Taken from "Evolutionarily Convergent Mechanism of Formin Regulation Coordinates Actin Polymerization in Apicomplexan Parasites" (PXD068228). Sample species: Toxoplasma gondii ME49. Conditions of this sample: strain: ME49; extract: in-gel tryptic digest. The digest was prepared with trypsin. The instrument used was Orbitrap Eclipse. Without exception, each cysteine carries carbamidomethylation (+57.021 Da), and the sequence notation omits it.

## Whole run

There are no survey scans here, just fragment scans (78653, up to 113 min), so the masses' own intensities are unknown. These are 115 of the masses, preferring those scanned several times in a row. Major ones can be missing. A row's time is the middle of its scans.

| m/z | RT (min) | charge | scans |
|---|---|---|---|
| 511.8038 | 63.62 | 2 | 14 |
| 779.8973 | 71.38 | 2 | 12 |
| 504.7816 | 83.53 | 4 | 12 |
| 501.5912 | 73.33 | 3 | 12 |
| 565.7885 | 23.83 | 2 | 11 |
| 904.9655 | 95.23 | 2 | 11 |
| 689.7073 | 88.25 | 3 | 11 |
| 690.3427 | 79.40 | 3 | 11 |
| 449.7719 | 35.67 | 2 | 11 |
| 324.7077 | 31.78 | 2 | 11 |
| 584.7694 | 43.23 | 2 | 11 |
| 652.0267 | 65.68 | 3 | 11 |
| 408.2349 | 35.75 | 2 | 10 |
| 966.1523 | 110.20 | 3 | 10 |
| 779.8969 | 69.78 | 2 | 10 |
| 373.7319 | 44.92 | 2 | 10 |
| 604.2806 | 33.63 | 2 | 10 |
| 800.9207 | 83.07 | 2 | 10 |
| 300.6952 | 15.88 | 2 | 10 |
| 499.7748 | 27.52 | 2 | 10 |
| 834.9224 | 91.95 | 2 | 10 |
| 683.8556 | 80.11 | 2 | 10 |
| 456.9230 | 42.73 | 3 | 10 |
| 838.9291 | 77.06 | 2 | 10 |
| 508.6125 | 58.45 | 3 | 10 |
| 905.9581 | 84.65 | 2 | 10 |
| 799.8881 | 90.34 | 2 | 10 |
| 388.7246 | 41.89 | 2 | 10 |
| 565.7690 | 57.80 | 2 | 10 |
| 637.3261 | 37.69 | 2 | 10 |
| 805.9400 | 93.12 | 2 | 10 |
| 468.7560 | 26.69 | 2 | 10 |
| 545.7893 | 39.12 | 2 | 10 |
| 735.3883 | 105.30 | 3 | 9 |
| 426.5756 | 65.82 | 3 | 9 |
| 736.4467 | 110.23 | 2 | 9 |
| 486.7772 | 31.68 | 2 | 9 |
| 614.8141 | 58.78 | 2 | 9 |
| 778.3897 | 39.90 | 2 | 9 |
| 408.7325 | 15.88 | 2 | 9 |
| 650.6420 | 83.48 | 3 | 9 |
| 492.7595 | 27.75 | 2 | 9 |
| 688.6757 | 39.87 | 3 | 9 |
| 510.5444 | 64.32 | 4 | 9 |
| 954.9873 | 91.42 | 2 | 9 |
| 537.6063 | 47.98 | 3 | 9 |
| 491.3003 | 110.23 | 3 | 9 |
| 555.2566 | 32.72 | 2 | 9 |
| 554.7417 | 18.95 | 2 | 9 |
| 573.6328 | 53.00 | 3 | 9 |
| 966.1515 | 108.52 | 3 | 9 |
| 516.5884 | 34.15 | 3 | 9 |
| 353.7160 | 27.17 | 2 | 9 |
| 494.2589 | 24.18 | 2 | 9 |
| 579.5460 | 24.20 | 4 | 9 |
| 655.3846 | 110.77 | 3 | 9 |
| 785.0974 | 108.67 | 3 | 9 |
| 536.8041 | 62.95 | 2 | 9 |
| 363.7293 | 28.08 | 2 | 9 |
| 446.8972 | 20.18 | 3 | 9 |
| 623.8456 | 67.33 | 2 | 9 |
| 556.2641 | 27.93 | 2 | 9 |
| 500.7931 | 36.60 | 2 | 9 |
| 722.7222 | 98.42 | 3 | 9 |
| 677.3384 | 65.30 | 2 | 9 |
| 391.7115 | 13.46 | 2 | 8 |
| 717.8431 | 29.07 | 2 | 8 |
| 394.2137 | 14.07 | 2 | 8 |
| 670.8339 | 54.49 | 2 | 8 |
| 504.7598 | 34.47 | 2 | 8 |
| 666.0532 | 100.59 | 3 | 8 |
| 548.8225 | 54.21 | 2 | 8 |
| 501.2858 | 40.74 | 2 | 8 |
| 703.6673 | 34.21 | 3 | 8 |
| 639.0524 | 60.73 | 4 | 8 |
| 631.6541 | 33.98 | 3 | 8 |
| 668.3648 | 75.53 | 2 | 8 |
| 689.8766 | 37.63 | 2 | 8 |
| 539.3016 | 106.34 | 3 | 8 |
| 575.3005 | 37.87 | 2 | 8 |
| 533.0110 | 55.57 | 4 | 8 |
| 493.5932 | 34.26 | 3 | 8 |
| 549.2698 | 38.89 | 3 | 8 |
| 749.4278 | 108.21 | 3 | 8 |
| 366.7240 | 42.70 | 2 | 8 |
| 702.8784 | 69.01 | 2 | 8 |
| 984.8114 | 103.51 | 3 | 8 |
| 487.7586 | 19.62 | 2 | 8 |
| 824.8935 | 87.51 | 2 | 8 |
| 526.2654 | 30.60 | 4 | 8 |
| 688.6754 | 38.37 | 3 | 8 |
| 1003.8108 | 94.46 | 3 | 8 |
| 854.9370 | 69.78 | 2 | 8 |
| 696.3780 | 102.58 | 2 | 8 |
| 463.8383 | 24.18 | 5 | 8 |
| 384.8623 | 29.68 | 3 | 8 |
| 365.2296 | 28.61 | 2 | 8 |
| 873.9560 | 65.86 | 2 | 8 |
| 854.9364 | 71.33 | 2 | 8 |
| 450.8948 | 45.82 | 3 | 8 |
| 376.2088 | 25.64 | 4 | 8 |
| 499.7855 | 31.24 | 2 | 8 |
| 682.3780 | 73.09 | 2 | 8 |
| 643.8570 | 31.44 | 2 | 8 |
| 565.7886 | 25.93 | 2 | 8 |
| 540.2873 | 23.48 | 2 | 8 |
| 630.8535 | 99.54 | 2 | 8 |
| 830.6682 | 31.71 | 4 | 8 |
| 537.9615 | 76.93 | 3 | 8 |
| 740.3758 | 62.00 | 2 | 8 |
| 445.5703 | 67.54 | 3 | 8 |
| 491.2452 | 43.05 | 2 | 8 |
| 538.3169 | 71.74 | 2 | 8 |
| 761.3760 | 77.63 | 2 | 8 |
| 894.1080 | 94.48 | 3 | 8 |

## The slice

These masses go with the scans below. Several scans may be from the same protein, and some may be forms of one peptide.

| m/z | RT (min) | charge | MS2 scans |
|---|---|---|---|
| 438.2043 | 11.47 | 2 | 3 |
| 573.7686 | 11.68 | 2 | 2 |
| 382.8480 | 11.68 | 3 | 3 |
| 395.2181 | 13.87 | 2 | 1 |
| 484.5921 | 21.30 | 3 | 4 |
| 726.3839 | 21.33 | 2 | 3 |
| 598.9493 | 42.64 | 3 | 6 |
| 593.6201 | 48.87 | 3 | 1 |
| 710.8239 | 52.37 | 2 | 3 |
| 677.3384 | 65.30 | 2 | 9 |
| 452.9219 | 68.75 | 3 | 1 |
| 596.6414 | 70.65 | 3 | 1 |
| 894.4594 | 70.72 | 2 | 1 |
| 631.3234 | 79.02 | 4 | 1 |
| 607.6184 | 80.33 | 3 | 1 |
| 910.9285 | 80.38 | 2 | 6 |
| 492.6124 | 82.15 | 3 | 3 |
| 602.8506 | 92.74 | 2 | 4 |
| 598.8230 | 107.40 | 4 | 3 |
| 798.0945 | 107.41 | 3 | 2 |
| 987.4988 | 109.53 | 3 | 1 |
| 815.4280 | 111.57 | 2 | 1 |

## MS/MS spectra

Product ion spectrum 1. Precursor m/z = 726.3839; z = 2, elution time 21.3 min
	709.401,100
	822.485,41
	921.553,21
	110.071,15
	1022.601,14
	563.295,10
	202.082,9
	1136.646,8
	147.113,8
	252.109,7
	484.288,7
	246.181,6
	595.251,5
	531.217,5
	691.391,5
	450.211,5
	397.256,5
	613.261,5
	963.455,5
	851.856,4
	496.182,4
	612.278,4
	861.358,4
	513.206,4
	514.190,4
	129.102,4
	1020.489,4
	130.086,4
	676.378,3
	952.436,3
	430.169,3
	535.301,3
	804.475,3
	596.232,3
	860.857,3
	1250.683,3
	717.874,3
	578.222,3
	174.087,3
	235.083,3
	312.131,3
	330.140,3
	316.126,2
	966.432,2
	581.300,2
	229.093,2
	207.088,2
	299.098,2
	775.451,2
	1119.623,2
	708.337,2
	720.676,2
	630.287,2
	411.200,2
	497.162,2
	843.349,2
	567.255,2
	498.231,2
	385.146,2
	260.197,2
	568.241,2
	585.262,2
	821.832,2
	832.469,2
Fragment ions: 110.071 = imm(H), 129.102 = y1-H2O+, 130.086 = y1-NH3+, 147.113 = y1+, 174.087 = a2+, 202.082 = b2+, 229.093 = int NN, 260.197 = y2+, 299.098 = b3-NH3+, 312.131 = int NNT-H2O, 316.126 = b3+, 330.140 = int NNT, 397.256 = y3+, 430.169 = b4+, 450.211 = int PQSH, 484.288 = y4+, 513.206 = b5-H2O+, 514.190 = b5-NH3+, 531.217 = b5+, 563.295 = int PQSHL, 612.278 = b6-H2O+, 613.261 = b6-NH3+, 630.287 = b6+, 691.391 = y6-H2O+, 709.401 = y6+, 717.874 = parent-NH3++, 804.475 = y7-H2O+, 822.485 = y7+, 921.553 = y8+, 1022.601 = y9+, 1119.623 = y10-NH3+, 1136.646 = y10+, 1250.683 = y11+
Proposed peptide: NSNNTVIPQSHLK
Confidence: 99%
From: PDI family protein (TGME49_232410, A0A125YMM3)

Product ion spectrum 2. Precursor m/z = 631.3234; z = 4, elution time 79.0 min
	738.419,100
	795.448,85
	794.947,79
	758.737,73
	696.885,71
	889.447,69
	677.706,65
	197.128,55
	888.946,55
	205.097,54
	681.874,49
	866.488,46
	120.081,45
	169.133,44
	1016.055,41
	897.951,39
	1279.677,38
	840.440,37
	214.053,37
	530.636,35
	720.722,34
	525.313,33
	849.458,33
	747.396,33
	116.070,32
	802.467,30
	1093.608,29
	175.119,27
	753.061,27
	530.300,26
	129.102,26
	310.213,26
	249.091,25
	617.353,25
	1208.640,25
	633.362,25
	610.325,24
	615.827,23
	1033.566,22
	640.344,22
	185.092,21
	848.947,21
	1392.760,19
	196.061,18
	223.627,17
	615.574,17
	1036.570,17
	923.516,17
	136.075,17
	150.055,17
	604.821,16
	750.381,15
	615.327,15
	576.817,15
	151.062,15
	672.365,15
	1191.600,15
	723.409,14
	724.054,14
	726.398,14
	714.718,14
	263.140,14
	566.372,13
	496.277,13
Fragment ions: 120.081 = imm(F), 175.119 = y1+, 185.092 = b2-CH4SO+, 223.627 = y3++, 249.091 = b2+, 615.327 = parent-CH4SO++++, 615.574 = parent-CH4SO++++ isotope, 615.827 = parent-CH4SO++++ 2nd isotope, 617.353 = y10++, 677.706 = y18+++, 681.874 = y11++, 720.722 = y19+++, 738.419 = y12++, 758.737 = y20+++, 802.467 = y13++, 866.488 = y14++, 923.516 = y15++, 1016.055 = y18++
Proposed peptide: TM[Oxidation]NEGGANQKIEIIFVSLDRDR
Confidence: 99%
From: PDI family protein (TGME49_232410, A0A125YMM3)

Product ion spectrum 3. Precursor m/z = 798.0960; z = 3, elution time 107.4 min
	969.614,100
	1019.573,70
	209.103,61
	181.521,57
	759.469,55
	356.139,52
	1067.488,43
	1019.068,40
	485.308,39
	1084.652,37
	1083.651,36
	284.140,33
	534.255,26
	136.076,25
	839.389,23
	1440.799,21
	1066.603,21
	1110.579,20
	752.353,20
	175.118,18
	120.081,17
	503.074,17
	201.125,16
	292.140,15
Fragment ions: 175.118 = y1+, 201.125 = int LS, 209.103 = b2+, 284.140 = int PW, 292.140 = b3-CH4SO+, 356.139 = b3+, 485.308 = y8++, 534.255 = b9++, 752.353 = b6+, 759.469 = y6+, 839.389 = b7+, 969.614 = y8+, 1019.068 = y17++, 1019.573 = y17++ isotope, 1067.488 = b9+, 1083.651 = y9+, 1084.652 = y9+ isotope, 1440.799 = y12+
Proposed peptide: AHM[Oxidation]PWLSIDLENPLTEILKR
Confidence: 99%
From: PDI family protein (TGME49_232410, A0A125YMM3)

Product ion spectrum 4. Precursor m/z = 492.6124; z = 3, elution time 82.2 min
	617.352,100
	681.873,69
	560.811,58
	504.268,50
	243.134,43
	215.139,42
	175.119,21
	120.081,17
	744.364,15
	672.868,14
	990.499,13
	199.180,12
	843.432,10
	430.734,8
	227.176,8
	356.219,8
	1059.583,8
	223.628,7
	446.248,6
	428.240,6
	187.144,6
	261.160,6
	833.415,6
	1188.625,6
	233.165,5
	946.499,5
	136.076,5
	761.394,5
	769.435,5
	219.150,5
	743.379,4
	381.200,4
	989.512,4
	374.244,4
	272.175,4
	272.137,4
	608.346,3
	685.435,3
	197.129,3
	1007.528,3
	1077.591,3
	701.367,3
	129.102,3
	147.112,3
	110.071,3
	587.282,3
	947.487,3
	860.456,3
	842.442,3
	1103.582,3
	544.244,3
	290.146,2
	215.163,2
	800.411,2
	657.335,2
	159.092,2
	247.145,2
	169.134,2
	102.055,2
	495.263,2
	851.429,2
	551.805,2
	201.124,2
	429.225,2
Against scan 2, this peptide measures about 1046.45 Da lighter. Shared peaks include that scan's y1+, y3++, y10++ and y11++.
Fragment ions: 102.055 = imm(E), 120.081 = imm(F), 175.119 = y1+, 199.180 = int II-CO, 201.124 = int SL, 215.139 = a2+, 219.150 = int FV-CO, 223.628 = y3++, 227.176 = int II, 233.165 = int IF-CO, 243.134 = b2+, 247.145 = int FV, 261.160 = int IF, 272.137 = y2-H2O+, 290.146 = y2+, 356.219 = b3+, 374.244 = int IIF, 381.200 = y6++, 428.240 = y3-H2O+, 429.225 = y3-NH3+, 430.734 = y7++, 446.248 = y3+, 495.263 = y8-H2O++, 504.268 = y8++, 544.244 = y4-NH3+, 551.805 = y9-H2O++, 560.811 = y9++, 608.346 = y10-H2O++, 617.352 = y10++, 657.335 = y5-NH3+, 672.868 = y11-H2O++, 681.873 = y11++, 743.379 = y6-H2O+, 744.364 = y6-NH3+, 761.394 = y6+, 842.442 = y7-H2O+, 843.432 = y7-NH3+, 860.456 = y7+, 989.512 = y8-H2O+, 990.499 = y8-NH3+, 1007.528 = y8+, 1103.582 = y9-NH3+
Proposed peptide: IEIIFVSLDRDR
Confidence: 99%
From: PDI family protein (TGME49_232410, A0A125YMM3)

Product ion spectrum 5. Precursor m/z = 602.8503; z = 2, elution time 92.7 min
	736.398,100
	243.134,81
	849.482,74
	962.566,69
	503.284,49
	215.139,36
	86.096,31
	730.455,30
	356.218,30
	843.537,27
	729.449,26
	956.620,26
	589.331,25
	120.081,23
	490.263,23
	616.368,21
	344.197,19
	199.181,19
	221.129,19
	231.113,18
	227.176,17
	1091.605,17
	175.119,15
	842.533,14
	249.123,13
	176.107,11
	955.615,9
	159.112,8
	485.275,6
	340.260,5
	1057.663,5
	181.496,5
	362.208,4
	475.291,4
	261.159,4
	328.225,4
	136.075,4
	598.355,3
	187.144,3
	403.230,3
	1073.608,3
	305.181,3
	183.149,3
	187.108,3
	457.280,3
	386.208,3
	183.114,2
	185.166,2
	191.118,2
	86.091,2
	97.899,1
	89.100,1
Relative to scan 4, this peptide measures about 271.13 Da lighter. Recurring here: that scan's b2+, b3+ and y1+. Shifted by that mass: scan 4's y6+ to 490.263 (y4+ here), y7+ to 589.331 (y5+ here), y8+ to 736.398 (y6+ here).
Fragment ions: 86.096 = imm(L/I), 120.081 = imm(F), 159.112 = int VS-CO, 175.119 = y1+, 187.108 = int VS, 199.181 = int II-CO, 215.139 = a2+, 227.176 = int II, 243.134 = b2+, 261.159 = int IF, 328.225 = a3+, 356.218 = b3+, 403.230 = y3+, 490.263 = y4+, 589.331 = y5+, 598.355 = b5-H2O+, 616.368 = b5+, 736.398 = y6+, 849.482 = y7+, 962.566 = y8+, 1073.608 = y9-H2O+, 1091.605 = y9+
Proposed peptide: IEIIFVSLDR
Confidence: 99%
From: PDI family protein (TGME49_232410, A0A125YMM3)
Probably mixed in: FTLLLLPTGTK/2 at m/z 602.37, with 249.123 = b2+, 305.181 = y3+, 362.208 = b3+, 475.291 = b4+, 503.284 = y5+, 729.449 = y7+, 842.533 = y8+, 955.615 = y9+

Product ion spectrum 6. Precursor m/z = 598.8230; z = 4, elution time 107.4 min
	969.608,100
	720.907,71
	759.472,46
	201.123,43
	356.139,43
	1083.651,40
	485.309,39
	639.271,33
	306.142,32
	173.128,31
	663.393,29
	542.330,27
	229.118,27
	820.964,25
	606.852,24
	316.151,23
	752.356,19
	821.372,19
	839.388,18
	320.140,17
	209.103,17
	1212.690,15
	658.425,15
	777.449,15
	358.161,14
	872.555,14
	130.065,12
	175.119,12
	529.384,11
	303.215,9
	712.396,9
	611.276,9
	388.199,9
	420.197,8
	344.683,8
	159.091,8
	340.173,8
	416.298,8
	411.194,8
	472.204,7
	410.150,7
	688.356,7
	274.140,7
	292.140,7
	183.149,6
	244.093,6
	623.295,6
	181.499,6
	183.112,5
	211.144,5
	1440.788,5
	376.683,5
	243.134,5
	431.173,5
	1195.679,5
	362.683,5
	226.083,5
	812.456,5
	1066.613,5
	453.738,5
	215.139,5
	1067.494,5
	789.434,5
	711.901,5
Same neutral mass as scan 3, in a different charge state and at about the same time. Shared peaks include that scan's b6+, b7+, b9+, y1+, y6+, y8+, y8++ and y9+.
Fragment ions: 159.091 = imm(W), 173.128 = int LS-CO, 175.119 = y1+, 183.112 = int LS-H2O, 183.149 = int PL-CO, 201.123 = int LS, 209.103 = b2+, 211.144 = int PL, 215.139 = int LT, 226.083 = int EN-H2O, 229.118 = int ID, 243.134 = int LE, 244.093 = int EN, 292.140 = b3-CH4SO+, 303.215 = y2+, 316.151 = int SID, 320.140 = b5++, 356.139 = b3+, 358.161 = int DLE, 376.683 = b6++, 411.194 = b7-H2O++, 416.298 = y3+, 420.197 = b7++, 431.173 = int M[Oxidation]PW, 472.204 = int DLEN, 485.309 = y8++, 529.384 = y4+, 542.330 = y9++, 606.852 = y10++, 611.276 = a5+, 639.271 = b5+, 658.425 = y5+, 663.393 = y11++, 688.356 = b6-CH4SO+, 711.901 = y12-H2O++, 712.396 = y12-NH3++, 720.907 = y12++, 752.356 = b6+, 759.472 = y6+, 777.449 = y13++, 812.456 = y14-NH3++, 820.964 = y14++, 821.372 = b7-H2O+, 839.388 = b7+, 872.555 = y7+, 969.608 = y8+, 1067.494 = b9+, 1083.651 = y9+, 1195.679 = y10-NH3+, 1212.690 = y10+
Proposed peptide: AHM[Oxidation]PWLSIDLENPLTEILKR
Confidence: 99%
From: PDI family protein (TGME49_232410, A0A125YMM3)

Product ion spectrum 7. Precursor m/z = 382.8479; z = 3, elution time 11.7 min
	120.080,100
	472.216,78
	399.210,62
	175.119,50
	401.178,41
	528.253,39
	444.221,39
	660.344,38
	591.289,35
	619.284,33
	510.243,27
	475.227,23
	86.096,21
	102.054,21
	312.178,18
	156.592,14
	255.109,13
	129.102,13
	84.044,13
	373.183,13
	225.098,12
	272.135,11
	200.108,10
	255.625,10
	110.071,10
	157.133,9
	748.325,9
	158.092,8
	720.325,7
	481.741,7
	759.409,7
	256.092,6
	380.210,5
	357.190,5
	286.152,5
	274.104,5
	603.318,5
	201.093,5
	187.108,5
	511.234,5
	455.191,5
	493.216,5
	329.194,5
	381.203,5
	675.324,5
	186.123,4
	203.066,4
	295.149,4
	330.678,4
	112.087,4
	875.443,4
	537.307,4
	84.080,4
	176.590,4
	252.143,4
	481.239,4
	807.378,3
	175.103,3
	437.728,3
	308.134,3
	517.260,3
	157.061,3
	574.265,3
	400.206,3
Fragment ions: 84.044 = imm(E-H2O), 102.054 = imm(E), 110.071 = imm(H), 112.087 = imm(R-NH3), 120.080 = imm(F), 156.592 = y2++, 158.092 = y1-NH3+, 175.119 = y1+, 200.108 = y3++, 201.093 = b3++, 225.098 = int SH, 255.109 = b2-NH3+, 255.625 = y4-H2O++, 272.135 = b2+, 286.152 = int RE, 295.149 = y2-NH3+, 312.178 = y2+, 357.190 = int REA, 373.183 = a3+, 381.203 = y3-H2O+, 399.210 = y3+, 401.178 = b3+, 444.221 = a4+, 455.191 = b4-NH3+, 472.216 = b4+, 510.243 = y4-H2O+, 528.253 = y4+, 591.289 = a5+, 619.284 = b5+, 675.324 = y5+, 748.325 = b6+
Proposed peptide: DREAFESHR
Confidence: 99%
From: PDI family protein (TGME49_232410, A0A125YMM3)
Probably mixed in: LASDVGKGNER/3 at m/z 382.54, with 475.227 = y4+, 603.318 = y5+, 660.344 = y6+, 759.409 = y7+

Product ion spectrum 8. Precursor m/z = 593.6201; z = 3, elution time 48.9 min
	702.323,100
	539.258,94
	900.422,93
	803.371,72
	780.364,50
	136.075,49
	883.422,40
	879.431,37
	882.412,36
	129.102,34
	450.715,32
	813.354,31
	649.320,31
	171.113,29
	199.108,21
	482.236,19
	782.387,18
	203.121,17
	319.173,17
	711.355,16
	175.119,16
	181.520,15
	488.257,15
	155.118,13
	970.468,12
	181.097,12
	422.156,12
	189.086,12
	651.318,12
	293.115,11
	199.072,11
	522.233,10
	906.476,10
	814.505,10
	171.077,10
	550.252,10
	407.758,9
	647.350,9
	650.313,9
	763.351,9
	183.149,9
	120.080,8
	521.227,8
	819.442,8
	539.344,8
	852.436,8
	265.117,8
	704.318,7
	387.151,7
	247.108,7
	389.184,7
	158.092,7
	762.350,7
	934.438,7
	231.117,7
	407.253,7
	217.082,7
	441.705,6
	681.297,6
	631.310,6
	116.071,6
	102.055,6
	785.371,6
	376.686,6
Fragment ions: 102.055 = imm(E), 136.075 = imm(Y), 158.092 = y1-NH3+, 171.113 = int PT-CO, 175.119 = y1+, 181.097 = int PT-H2O, 199.108 = int PT, 203.121 = a2+, 231.117 = b2+, 247.108 = int TY-H2O, 265.117 = int TY, 293.115 = int EY, 319.173 = y3+, 389.184 = int MKE, 422.156 = int EYE, 441.705 = y8-H2O++, 450.715 = y8++, 482.236 = y4+, 488.257 = b4+, 521.227 = int EYEV, 522.233 = y5-NH3+, 539.258 = y5+, 550.252 = int KEYE, 651.318 = b5+, 702.323 = y6+, 762.350 = b6-H2O+, 780.364 = b6+, 803.371 = y7+, 879.431 = b7+, 882.412 = y8-H2O+, 883.422 = y8-H2O+ isotope, 900.422 = y8+
Proposed peptide: VMKEYEVPTYGYGSR
Confidence: 99%
From: PDI family protein (TGME49_232410, A0A125YMM3)

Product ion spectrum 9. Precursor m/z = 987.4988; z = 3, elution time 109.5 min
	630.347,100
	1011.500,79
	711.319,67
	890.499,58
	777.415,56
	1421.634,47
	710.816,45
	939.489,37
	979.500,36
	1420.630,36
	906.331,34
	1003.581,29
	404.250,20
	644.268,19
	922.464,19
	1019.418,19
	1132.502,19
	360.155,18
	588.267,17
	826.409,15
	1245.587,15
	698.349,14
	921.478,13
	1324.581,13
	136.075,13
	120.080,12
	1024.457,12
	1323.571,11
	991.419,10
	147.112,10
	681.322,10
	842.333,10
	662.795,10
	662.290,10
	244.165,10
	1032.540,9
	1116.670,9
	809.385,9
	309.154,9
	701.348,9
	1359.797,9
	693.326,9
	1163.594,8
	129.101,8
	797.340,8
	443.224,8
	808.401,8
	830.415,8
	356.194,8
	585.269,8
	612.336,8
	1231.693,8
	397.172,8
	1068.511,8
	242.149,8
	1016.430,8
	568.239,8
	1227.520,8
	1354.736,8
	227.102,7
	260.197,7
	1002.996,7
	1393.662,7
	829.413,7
Fragment ions: 120.080 = imm(F), 129.101 = y1-H2O+, 136.075 = imm(Y), 147.112 = y1+, 227.102 = int PE, 242.149 = int IQ, 260.197 = y2+, 309.154 = int PPN, 356.194 = int NIQ, 404.250 = y4+, 568.239 = b7-NH3+, 585.269 = b7+, 612.336 = y6-H2O+, 630.347 = y6+, 644.268 = int PPNYGD, 681.322 = b8-NH3+, 698.349 = b8+, 777.415 = y7+, 808.401 = b9-H2O+, 809.385 = b9-NH3+, 826.409 = b9+, 890.499 = y8+, 921.478 = b10-H2O+, 922.464 = b10-NH3+, 939.489 = b10+, 979.500 = y18-CH4SO++, 1002.996 = y18-NH3++, 1003.581 = y9+, 1011.500 = y18++, 1116.670 = y10+, 1231.693 = y11+
Proposed peptide: AGGEGVNIQLPPNYGDM[Oxidation]DLILFPEGSLK
Confidence: 90%
From: PDI family protein (TGME49_232410, A0A125YMM3)

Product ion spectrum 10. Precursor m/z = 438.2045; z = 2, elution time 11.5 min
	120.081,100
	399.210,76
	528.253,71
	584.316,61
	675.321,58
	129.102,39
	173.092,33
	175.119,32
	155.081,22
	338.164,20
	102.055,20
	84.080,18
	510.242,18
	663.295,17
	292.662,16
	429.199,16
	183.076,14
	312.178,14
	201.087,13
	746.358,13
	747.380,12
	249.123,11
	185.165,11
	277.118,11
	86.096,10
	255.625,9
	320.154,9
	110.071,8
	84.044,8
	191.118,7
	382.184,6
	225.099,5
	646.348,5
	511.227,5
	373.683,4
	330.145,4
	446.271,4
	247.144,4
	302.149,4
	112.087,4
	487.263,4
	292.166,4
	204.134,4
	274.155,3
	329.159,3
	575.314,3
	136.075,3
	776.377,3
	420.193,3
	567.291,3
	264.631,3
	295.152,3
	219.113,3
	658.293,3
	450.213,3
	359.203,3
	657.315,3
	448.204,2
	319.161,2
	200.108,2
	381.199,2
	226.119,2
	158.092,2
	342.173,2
Compared with scan 7, the neutral mass is about 271.13 Da lighter. The peaks in common include scan 7's y1+, y2+, y3+, y4+ and y5+. Shifted by that mass: scan 7's b4+ to 201.087 (b2+ here).
Fragment ions: 84.044 = imm(E-H2O), 102.055 = a1+, 110.071 = imm(H), 112.087 = imm(R-NH3), 120.081 = imm(F), 158.092 = y1-NH3+, 173.092 = a2+, 175.119 = y1+, 183.076 = b2-H2O+, 191.118 = int AF-CO, 201.087 = b2+, 219.113 = int AF, 225.099 = int SH, 249.123 = int FE-CO, 255.625 = y4-H2O++, 264.631 = y4++, 277.118 = int FE, 295.152 = y2-NH3+, 312.178 = y2+, 329.159 = y5-H2O++, 330.145 = b3-H2O+, 338.164 = y5++, 373.683 = y6++, 381.199 = y3-H2O+, 382.184 = y3-NH3+, 399.210 = y3+, 429.199 = parent-H2O++, 510.242 = y4-H2O+, 511.227 = y4-NH3+, 528.253 = y4+, 657.315 = y5-H2O+, 658.293 = y5-NH3+, 675.321 = y5+, 746.358 = y6+
Proposed peptide: EAFESHR
Confidence: 99%
From: PDI family protein (TGME49_232410, A0A125YMM3)

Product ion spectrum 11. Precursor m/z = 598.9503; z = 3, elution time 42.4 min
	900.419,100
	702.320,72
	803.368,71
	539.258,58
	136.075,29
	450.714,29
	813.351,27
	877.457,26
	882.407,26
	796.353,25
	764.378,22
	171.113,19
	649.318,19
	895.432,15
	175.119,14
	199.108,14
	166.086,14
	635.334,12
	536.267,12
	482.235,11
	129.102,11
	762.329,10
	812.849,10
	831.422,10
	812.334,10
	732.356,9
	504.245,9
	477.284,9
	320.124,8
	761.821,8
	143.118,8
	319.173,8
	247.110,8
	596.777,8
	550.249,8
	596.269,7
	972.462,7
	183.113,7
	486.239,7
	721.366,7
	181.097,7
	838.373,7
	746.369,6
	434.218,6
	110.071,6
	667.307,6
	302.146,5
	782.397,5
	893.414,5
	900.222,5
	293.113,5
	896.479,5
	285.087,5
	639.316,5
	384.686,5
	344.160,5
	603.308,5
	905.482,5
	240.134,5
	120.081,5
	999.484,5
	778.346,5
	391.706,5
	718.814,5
Relative to scan 8, the neutral mass is about 15.99 Da heavier. Shared peaks include scan 8's y1+, y3+, y4+, y5+, y6+, y7+, y8+ and y8++. Shifted by that mass: that scan's b2+ to 247.110, b4+ to 504.245, b5+ to 667.307, b6+ to 796.353.
Fragment ions: 136.075 = imm(Y), 171.113 = int PT-CO, 175.119 = y1+, 181.097 = int PT-H2O, 183.113 = b2-CH4SO+, 199.108 = int PT, 247.110 = b2+, 293.113 = int EY, 302.146 = y3-NH3+, 319.173 = y3+, 450.714 = y8++, 482.235 = y4+, 486.239 = b4-H2O+, 504.245 = b4+, 539.258 = y5+, 550.249 = int KEYE, 639.316 = a5+, 667.307 = b5+, 702.320 = y6+, 732.356 = b6-CH4SO+, 778.346 = b6-H2O+, 796.353 = b6+, 803.368 = y7+, 831.422 = b7-CH4SO+, 882.407 = y8-H2O+, 900.419 = y8+, 999.484 = y9+
Proposed peptide: VM[Oxidation]KEYEVPTYGYGSR
Confidence: 99%
From: PDI family protein (TGME49_232410, A0A125YMM3)

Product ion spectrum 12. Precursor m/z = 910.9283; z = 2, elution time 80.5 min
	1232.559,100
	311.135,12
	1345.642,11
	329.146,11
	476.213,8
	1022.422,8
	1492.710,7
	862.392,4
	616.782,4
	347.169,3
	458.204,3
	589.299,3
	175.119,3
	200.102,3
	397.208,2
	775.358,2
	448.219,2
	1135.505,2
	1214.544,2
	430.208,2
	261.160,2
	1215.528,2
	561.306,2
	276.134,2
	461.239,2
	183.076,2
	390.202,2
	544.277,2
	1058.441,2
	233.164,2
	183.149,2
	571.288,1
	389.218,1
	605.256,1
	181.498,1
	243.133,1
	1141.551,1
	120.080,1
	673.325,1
Fragment ions: 120.080 = imm(F), 175.119 = y1+, 183.076 = b2-H2O+, 200.102 = int AQ, 233.164 = int FL-CO, 243.133 = int LE, 261.160 = int FL, 276.134 = int QF, 311.135 = b3-H2O+, 329.146 = b3+, 347.169 = y3+, 389.218 = int QFL, 448.219 = a4+, 458.204 = b4-H2O+, 476.213 = b4+, 561.306 = a5+, 571.288 = b5-H2O+, 589.299 = b5+, 605.256 = y5+, 616.782 = y11++, 673.325 = y12++, 775.358 = y7+, 862.392 = y8+, 1022.422 = y9+, 1135.505 = y10+, 1214.544 = y11-H2O+, 1215.528 = y11-NH3+, 1232.559 = y11+, 1345.642 = b12+, 1492.710 = y13+
Proposed peptide: EAQFLPICSGLEEGDR
Confidence: 99%
From: PDI family protein (TGME49_232410, A0A125YMM3)

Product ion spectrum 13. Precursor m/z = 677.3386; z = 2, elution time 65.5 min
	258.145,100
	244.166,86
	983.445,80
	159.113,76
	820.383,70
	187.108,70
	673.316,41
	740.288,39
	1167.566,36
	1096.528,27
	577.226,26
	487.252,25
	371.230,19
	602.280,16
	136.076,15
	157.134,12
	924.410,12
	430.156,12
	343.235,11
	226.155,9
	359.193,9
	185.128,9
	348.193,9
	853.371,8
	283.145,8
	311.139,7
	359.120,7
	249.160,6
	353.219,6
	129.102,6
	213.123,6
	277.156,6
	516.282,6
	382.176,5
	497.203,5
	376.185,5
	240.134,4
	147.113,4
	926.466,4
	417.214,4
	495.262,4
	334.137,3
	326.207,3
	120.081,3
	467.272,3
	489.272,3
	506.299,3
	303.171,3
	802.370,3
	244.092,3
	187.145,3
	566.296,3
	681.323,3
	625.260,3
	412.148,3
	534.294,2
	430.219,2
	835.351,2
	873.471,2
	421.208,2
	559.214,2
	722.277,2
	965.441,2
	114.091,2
Fragment ions: 120.081 = imm(F), 129.102 = y1-H2O+, 136.076 = imm(Y), 147.113 = y1+, 157.134 = int AL-CO, 159.113 = a2+, 185.128 = int AL, 187.108 = b2+, 226.155 = y2-H2O+, 240.134 = b3-H2O+, 244.092 = int ADG, 244.166 = y2+, 249.160 = int LY-CO, 258.145 = b3+, 277.156 = int LY, 283.145 = int YF-CO, 311.139 = int YF, 334.137 = int FAD, 343.235 = a4+, 348.193 = int ALY, 353.219 = b4-H2O+, 359.120 = int DGAD, 359.193 = y3+, 371.230 = b4+, 382.176 = int YFA, 487.252 = y5+, 495.262 = int ALYF, 497.203 = int YFAD, 506.299 = a5+, 516.282 = b5-H2O+, 534.294 = b5+, 602.280 = y6+, 673.316 = y7+, 802.370 = y8-H2O+, 820.383 = y8+, 965.441 = y9-H2O+, 983.445 = y9+, 1096.528 = y10+, 1167.566 = y11+
Proposed peptide: SVALYFADGADPK
Confidence: 99%
From: PDI family protein (TGME49_232410, A0A125YMM3)

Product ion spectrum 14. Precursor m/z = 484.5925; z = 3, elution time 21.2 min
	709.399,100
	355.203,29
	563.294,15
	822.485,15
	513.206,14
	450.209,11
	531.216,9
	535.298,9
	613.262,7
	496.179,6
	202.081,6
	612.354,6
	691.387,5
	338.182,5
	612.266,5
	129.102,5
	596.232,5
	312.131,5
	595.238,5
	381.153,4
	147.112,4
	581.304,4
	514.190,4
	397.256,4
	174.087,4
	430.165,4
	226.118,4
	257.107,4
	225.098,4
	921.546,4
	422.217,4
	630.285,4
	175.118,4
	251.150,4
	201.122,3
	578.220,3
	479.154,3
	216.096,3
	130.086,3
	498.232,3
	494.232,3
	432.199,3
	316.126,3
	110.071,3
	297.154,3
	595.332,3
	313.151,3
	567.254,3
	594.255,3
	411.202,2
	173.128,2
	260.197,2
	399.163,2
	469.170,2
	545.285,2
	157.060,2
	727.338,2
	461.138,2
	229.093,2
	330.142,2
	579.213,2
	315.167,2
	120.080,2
Same neutral mass as scan 1, at another charge and at about the same time. The peaks in common include scan 1's b5+, b6+, y1+, y2+, y3+, y6+, y7+ and y8+.
Fragment ions: 110.071 = imm(H), 129.102 = y1-H2O+, 130.086 = y1-NH3+, 147.112 = y1+, 173.128 = int TV-CO, 174.087 = a2+, 201.122 = int TV, 202.081 = b2+, 216.096 = int NT, 225.098 = int SH, 226.118 = int PQ, 229.093 = int NN, 251.150 = int HL, 260.197 = y2+, 297.154 = int NTV-H2O, 312.131 = int NNT-H2O, 313.151 = int PQS, 315.167 = int NTV, 316.126 = b3+, 330.142 = int NNT, 338.182 = int SHL, 355.203 = y6++, 397.256 = y3+, 430.165 = b4+, 450.209 = int PQSH, 513.206 = b5-H2O+, 514.190 = b5-NH3+, 531.216 = b5+, 563.294 = int PQSHL, 612.266 = b6-H2O+, 612.354 = y5+, 613.262 = b6-NH3+, 630.285 = b6+, 691.387 = y6-H2O+, 709.399 = y6+, 822.485 = y7+, 921.546 = y8+
Proposed peptide: NSNNTVIPQSHLK
Confidence: 99%
From: PDI family protein (TGME49_232410, A0A125YMM3)

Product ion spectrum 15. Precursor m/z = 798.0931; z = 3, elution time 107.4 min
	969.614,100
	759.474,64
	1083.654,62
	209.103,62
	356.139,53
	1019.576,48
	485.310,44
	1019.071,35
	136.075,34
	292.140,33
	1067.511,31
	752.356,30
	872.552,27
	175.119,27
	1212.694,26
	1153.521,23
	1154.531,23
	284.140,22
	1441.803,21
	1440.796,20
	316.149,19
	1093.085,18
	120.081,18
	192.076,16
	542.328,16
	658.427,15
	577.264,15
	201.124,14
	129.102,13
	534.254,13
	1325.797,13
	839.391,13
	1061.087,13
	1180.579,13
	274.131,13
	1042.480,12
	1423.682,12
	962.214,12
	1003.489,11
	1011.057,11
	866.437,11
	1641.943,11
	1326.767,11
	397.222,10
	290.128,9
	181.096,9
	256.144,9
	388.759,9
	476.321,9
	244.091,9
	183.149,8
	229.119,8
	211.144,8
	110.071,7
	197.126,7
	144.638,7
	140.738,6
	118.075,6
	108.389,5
The same neutral mass as scan 6, in a different charge state and at about the same time. Recurring here: scan 6's y5+, y6+, y7+, y8+, y8++, y9+, y9++ and y10+.
Fragment ions: 110.071 = imm(H), 175.119 = y1+, 183.149 = int PL-CO, 201.124 = int LS, 209.103 = b2+, 211.144 = int PL, 229.119 = int ID, 244.091 = int EN, 256.144 = int PW-CO, 284.140 = int PW, 292.140 = b3-CH4SO+, 316.149 = int SID, 356.139 = b3+, 397.222 = int PWL, 485.310 = y8++, 534.254 = b9++, 542.328 = y9++, 658.427 = y5+, 752.356 = b6+, 759.474 = y6+, 839.391 = b7+, 872.552 = y7+, 969.614 = y8+, 1019.071 = y17++, 1019.576 = y17++ isotope, 1067.511 = b9+, 1083.654 = y9+, 1180.579 = b10+, 1212.694 = y10+, 1325.797 = y11+, 1423.682 = b12+, 1440.796 = y12+, 1441.803 = y12+ isotope
Proposed peptide: AHM[Oxidation]PWLSIDLENPLTEILKR
Confidence: 99%
From: PDI family protein (TGME49_232410, A0A125YMM3)

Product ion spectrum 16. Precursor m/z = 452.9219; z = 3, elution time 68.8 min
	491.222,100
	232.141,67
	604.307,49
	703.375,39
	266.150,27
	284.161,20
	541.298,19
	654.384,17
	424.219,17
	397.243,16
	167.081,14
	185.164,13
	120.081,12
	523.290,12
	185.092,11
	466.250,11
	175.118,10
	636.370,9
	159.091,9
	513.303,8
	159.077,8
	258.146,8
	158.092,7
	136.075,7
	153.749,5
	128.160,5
Fragment ions: 158.092 = y1-NH3+, 159.077 = b2+, 167.081 = int PS-H2O, 175.118 = y1+, 185.092 = int PS, 232.141 = y2+, 258.146 = b3+, 266.150 = int VPS-H2O, 284.161 = int VPS, 397.243 = int PSVI, 424.219 = b5-H2O+, 491.222 = y5+, 513.303 = a6+, 523.290 = b6-H2O+, 541.298 = b6+, 604.307 = y6+, 636.370 = b7-H2O+, 654.384 = b7+, 703.375 = y7+
Proposed peptide: TGVPSVIVIGSDGR
Confidence: 99%
From: PDI family protein (TGME49_232410, A0A125YMM3)

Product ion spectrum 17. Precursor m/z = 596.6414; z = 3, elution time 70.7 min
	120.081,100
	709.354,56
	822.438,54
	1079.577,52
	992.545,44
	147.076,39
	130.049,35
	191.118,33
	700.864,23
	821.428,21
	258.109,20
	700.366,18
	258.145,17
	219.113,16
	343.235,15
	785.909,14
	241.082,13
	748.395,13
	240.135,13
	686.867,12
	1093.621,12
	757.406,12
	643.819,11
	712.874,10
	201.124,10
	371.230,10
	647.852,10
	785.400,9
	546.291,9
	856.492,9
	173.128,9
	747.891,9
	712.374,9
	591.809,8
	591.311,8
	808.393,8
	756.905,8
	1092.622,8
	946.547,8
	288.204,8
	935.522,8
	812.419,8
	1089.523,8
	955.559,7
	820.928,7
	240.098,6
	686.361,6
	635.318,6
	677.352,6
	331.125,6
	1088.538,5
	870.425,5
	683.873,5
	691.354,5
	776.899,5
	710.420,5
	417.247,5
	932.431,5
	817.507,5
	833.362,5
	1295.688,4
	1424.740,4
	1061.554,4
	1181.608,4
Fragment ions: 120.081 = imm(F), 130.049 = y1-NH3+, 147.076 = y1+, 191.118 = a2+, 219.113 = b2+, 258.109 = y2-H2O+, 331.125 = int SDQ, 643.819 = b11++, 691.354 = b12-H2O++, 700.366 = b12++, 700.864 = b12++ isotope, 747.891 = b13-H2O++, 748.395 = b13-NH3++, 756.905 = b13++, 757.406 = b13++ isotope, 776.899 = y13-NH3++, 785.400 = y13++, 785.909 = y13++ isotope, 812.419 = b14-H2O++, 820.928 = y14++, 821.428 = b14++, 833.362 = b7+, 856.492 = y7+, 932.431 = b8+, 955.559 = y8+, 1088.538 = b9+, 1092.622 = y9+
Proposed peptide: FASDQFHVRPTLLEQ
Confidence: 99%
From: PDI family protein (TGME49_232410, A0A125YMM3)
Probably mixed in: ISGLIYEEIR/2 at m/z 596.83, with 201.124 = b2+, 258.145 = b3+, 288.204 = y2+, 371.230 = b4+, 417.247 = y3+, 546.291 = y4+, 709.354 = y5+, 822.438 = y6+, 935.522 = y7+, 992.545 = y8+, 1079.577 = y9+

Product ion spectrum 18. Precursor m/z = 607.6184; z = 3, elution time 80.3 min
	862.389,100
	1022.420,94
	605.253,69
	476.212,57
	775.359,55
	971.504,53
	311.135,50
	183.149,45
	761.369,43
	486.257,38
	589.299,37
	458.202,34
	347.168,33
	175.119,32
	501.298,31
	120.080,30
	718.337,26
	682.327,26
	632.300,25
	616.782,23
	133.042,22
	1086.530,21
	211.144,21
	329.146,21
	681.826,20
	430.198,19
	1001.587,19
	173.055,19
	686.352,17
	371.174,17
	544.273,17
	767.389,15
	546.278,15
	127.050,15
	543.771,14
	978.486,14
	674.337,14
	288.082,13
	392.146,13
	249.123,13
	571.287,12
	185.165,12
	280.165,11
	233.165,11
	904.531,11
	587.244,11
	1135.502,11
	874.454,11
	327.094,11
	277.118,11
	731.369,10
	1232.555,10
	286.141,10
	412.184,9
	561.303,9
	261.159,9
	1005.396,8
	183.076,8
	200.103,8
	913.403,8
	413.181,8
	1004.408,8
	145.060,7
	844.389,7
Same neutral mass as scan 12, in a different charge state and at about the same time. The peaks in common include scan 12's y3+, y5+, y7+, y8+, y9+, y10+, y11+ and y11++.
Fragment ions: 120.080 = imm(F), 127.050 = int SG-H2O, 133.042 = imm(C(cam)), 145.060 = int SG, 173.055 = int GD, 175.119 = y1+, 183.076 = b2-H2O+, 183.149 = int LP-CO, 200.103 = int AQ, 211.144 = int LP, 233.165 = int FL-CO, 261.159 = int FL, 311.135 = b3-H2O+, 329.146 = b3+, 347.168 = y3+, 371.174 = int PIC, 458.202 = b4-H2O+, 476.212 = b4+, 561.303 = a5+, 571.287 = b5-H2O+, 587.244 = y5-H2O+, 589.299 = b5+, 605.253 = y5+, 616.782 = y11++, 686.352 = b6+, 718.337 = y6+, 775.359 = y7+, 862.389 = y8+, 1004.408 = y9-H2O+, 1005.396 = y9-NH3+, 1022.420 = y9+, 1135.502 = y10+, 1232.555 = y11+
Proposed peptide: EAQFLPICSGLEEGDR
Confidence: 90%
From: PDI family protein (TGME49_232410, A0A125YMM3)
Probably mixed in: APEIQIDPNLVQEAER/3 at m/z 607.98, with 632.300 = y5+, 731.369 = y6+, 767.389 = b7+, 978.486 = b9+

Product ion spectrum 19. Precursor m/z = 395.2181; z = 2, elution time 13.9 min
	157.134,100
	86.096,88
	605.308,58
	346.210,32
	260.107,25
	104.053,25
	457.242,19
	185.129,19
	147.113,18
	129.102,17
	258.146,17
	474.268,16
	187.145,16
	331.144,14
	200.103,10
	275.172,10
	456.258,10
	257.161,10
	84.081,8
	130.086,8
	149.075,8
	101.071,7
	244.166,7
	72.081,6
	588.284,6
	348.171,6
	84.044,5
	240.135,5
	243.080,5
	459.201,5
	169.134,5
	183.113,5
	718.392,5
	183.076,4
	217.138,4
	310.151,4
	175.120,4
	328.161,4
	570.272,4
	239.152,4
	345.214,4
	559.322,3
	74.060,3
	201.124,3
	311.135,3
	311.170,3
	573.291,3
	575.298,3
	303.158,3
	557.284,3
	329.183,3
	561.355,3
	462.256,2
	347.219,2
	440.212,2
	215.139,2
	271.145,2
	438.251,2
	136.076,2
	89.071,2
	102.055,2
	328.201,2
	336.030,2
Fragment ions: 84.044 = imm(Q-NH3), 84.081 = imm(K-NH3), 86.096 = imm(L/I), 101.071 = imm(Q), 104.053 = imm(M), 129.102 = y1-H2O+, 130.086 = y1-NH3+, 147.113 = y1+, 157.134 = a2+, 185.129 = b2+, 200.103 = int QA, 257.161 = y2-H2O+, 258.146 = y2-NH3+, 260.107 = int MQ, 275.172 = y2+, 303.158 = y5++, 328.161 = int QAQ, 328.201 = y3-H2O+, 329.183 = y3-NH3+, 331.144 = int MQA, 346.210 = y3+, 456.258 = y4-H2O+, 457.242 = y4-NH3+, 459.201 = int MQAQ, 474.268 = y4+, 588.284 = y5-NH3+, 605.308 = y5+, 718.392 = y6+
Proposed peptide: ALMQAQK
Confidence: 99%
From: PDI family protein (TGME49_232410, A0A125YMM3)

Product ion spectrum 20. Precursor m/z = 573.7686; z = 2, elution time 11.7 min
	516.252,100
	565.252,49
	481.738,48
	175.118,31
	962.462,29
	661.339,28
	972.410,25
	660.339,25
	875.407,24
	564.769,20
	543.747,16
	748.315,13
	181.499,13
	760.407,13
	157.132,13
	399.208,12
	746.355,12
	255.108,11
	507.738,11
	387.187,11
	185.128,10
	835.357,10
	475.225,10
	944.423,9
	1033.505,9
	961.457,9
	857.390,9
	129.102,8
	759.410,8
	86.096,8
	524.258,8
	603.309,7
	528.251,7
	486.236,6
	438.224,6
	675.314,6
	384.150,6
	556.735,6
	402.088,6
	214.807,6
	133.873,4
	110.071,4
The same neutral mass as scan 7, in a different charge state and at about the same time. The peaks in common include that scan's b6+, y1+, y3+, y4+ and y5+.
Fragment ions: 110.071 = imm(H), 175.118 = y1+, 255.108 = b2-NH3+, 384.150 = b3-NH3+, 399.208 = y3+, 507.738 = y8-NH3++, 516.252 = y8++, 528.251 = y4+, 564.769 = parent-H2O++, 565.252 = parent-NH3++, 675.314 = y5+, 746.355 = y6+, 748.315 = b6+, 835.357 = b7+, 857.390 = y7-H2O+, 875.407 = y7+, 944.423 = a8+, 972.410 = b8+
Proposed peptide: DREAFESHR
Confidence: 99%
From: PDI family protein (TGME49_232410, A0A125YMM3)
Probably mixed in: LASDVGKGNER/2 at m/z 573.30, with 185.128 = b2+, 387.187 = b4+, 475.225 = y4+, 660.339 = y6+, 759.410 = y7+

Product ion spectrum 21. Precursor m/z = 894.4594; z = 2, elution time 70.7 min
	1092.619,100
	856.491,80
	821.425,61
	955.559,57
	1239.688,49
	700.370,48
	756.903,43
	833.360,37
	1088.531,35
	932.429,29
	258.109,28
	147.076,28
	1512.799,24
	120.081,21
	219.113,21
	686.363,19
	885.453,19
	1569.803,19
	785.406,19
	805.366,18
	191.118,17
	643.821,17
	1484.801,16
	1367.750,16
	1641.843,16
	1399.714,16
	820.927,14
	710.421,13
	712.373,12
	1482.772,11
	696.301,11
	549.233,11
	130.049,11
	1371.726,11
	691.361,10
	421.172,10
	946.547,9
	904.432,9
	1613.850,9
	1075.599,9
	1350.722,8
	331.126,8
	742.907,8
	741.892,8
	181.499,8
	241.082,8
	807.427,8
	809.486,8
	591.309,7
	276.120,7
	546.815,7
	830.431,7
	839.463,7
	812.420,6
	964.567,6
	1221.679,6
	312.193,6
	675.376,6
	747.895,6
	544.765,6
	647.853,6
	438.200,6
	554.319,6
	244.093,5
Same neutral mass as scan 17, at another charge and at about the same time. Shared peaks include scan 17's b13++, b14++, y1+, y7+, y8+, y9+, y13++ and y14++.
Fragment ions: 120.081 = imm(F), 130.049 = y1-NH3+, 147.076 = y1+, 191.118 = a2+, 219.113 = b2+, 244.093 = int DQ, 258.109 = y2-H2O+, 276.120 = y2+, 312.193 = int PTL, 331.126 = int SDQ, 421.172 = b4+, 544.765 = b9++, 546.815 = y9++, 549.233 = b5+, 554.319 = int PTLLE, 643.821 = b11++, 675.376 = y11-H2O++, 691.361 = b12-H2O++, 696.301 = b6+, 741.892 = y12++, 747.895 = b13-H2O++, 756.903 = b13++, 785.406 = y13++, 805.366 = a7+, 812.420 = b14-H2O++, 820.927 = y14++, 821.425 = b14++, 833.360 = b7+, 839.463 = y7-NH3+, 856.491 = y7+, 885.453 = parent-H2O++, 904.432 = a8+, 932.429 = b8+, 955.559 = y8+, 1075.599 = y9-NH3+, 1088.531 = b9+, 1092.619 = y9+, 1221.679 = y10-H2O+, 1239.688 = y10+, 1350.722 = y11-NH3+, 1367.750 = y11+, 1371.726 = a12+, 1399.714 = b12+, 1482.772 = y12+, 1484.801 = a13+, 1512.799 = b13+, 1569.803 = y13+, 1613.850 = a14+, 1641.843 = b14+
Proposed peptide: FASDQFHVRPTLLEQ
Confidence: 99%
From: PDI family protein (TGME49_232410, A0A125YMM3)

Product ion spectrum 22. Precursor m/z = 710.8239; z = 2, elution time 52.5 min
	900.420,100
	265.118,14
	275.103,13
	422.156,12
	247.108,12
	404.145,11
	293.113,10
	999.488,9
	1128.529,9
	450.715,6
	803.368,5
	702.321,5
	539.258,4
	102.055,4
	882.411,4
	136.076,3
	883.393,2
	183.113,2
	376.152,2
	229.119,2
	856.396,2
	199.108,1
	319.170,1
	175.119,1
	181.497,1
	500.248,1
Compared with scan 8, this peptide measures about 358.21 Da lighter. The peaks in common include scan 8's y1+, y3+, y5+, y6+, y7+, y8+ and y8++. Shifted by that mass: scan 8's b5+ to 293.113 (b2+ here), b6+ to 422.156 (b3+ here).
Fragment ions: 102.055 = a1+, 136.076 = imm(Y), 175.119 = y1+, 199.108 = int PT, 229.119 = int EV, 265.118 = a2+, 275.103 = b2-H2O+, 293.113 = b2+, 319.170 = y3+, 404.145 = b3-H2O+, 422.156 = b3+, 450.715 = y8++, 500.248 = y9++, 539.258 = y5+, 702.321 = y6+, 803.368 = y7+, 882.411 = y8-H2O+, 883.393 = y8-NH3+, 900.420 = y8+, 999.488 = y9+, 1128.529 = y10+
Proposed peptide: EYEVPTYGYGSR
Confidence: 99%
From: PDI family protein (TGME49_232410, A0A125YMM3)

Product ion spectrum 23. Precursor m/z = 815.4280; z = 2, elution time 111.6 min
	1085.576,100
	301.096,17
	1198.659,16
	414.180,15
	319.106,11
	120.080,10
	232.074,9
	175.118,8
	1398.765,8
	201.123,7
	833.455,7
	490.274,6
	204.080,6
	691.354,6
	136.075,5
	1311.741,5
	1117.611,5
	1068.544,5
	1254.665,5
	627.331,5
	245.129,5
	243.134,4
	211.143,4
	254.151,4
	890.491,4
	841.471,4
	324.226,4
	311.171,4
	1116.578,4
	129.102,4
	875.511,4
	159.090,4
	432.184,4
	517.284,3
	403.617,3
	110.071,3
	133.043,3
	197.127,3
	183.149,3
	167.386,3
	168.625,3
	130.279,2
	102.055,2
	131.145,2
Fragment ions: 120.080 = imm(F), 133.043 = a1+, 136.075 = imm(Y), 175.118 = y1+, 183.149 = int LP-CO, 201.123 = int SL, 204.080 = a2+, 211.143 = int LP, 232.074 = b2+, 245.129 = int PF, 301.096 = b3-H2O+, 319.106 = b3+, 324.226 = int LLP, 414.180 = b4-H2O+, 432.184 = b4+, 1068.544 = y8-NH3+, 1085.576 = y8+, 1198.659 = y9+, 1311.741 = y10+, 1398.765 = y11+
Proposed peptide: CASLLPFLLNYYR
Confidence: 99%
From: PDI family protein (TGME49_232410, A0A125YMM3)

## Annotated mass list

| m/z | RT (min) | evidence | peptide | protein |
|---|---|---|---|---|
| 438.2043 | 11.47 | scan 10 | EAFESHR | PDI family protein (A0A125YMM3) |
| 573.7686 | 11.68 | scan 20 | DREAFESHR | PDI family protein (A0A125YMM3) |
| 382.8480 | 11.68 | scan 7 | DREAFESHR | PDI family protein (A0A125YMM3) |
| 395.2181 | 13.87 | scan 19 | ALMQAQK | PDI family protein (A0A125YMM3) |
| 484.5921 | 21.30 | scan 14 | NSNNTVIPQSHLK | PDI family protein (A0A125YMM3) |
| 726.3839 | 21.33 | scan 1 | NSNNTVIPQSHLK | PDI family protein (A0A125YMM3) |
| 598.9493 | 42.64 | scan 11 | VM[Oxidation]KEYEVPTYGYGSR | PDI family protein (A0A125YMM3) |
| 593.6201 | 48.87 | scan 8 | VMKEYEVPTYGYGSR | PDI family protein (A0A125YMM3) |
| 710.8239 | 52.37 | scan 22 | EYEVPTYGYGSR | PDI family protein (A0A125YMM3) |
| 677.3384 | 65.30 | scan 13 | SVALYFADGADPK | PDI family protein (A0A125YMM3) |
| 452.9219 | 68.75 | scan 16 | TGVPSVIVIGSDGR | PDI family protein (A0A125YMM3) |
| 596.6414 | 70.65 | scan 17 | FASDQFHVRPTLLEQ | PDI family protein (A0A125YMM3) |
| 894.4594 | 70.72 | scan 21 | FASDQFHVRPTLLEQ | PDI family protein (A0A125YMM3) |
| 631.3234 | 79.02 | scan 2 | TM[Oxidation]NEGGANQKIEIIFVSLDRDR | PDI family protein (A0A125YMM3) |
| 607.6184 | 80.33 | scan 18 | EAQFLPICSGLEEGDR | PDI family protein (A0A125YMM3) |
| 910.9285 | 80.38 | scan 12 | EAQFLPICSGLEEGDR | PDI family protein (A0A125YMM3) |
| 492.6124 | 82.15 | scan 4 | IEIIFVSLDRDR | PDI family protein (A0A125YMM3) |
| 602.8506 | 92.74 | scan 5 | IEIIFVSLDR | PDI family protein (A0A125YMM3) |
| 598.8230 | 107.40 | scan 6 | AHM[Oxidation]PWLSIDLENPLTEILKR | PDI family protein (A0A125YMM3) |
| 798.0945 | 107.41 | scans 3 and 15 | AHM[Oxidation]PWLSIDLENPLTEILKR | PDI family protein (A0A125YMM3) |
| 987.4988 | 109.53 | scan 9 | AGGEGVNIQLPPNYGDM[Oxidation]DLILFPEGSLK | PDI family protein (A0A125YMM3) |
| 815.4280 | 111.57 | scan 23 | CASLLPFLLNYYR | PDI family protein (A0A125YMM3) |

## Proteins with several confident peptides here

- Scans 1, 2, 3, 4, 5, 6, 7, 8, 9, 10, 11, 12, 13, 14, 15, 16, 17, 18, 19, 20, 21, 22 and 23: 16 peptides of PDI family protein (TGME49_232410, A0A125YMM3). These scans cover residues 22-69, 72-146, 150-194 and 206-220 of its 220 residues.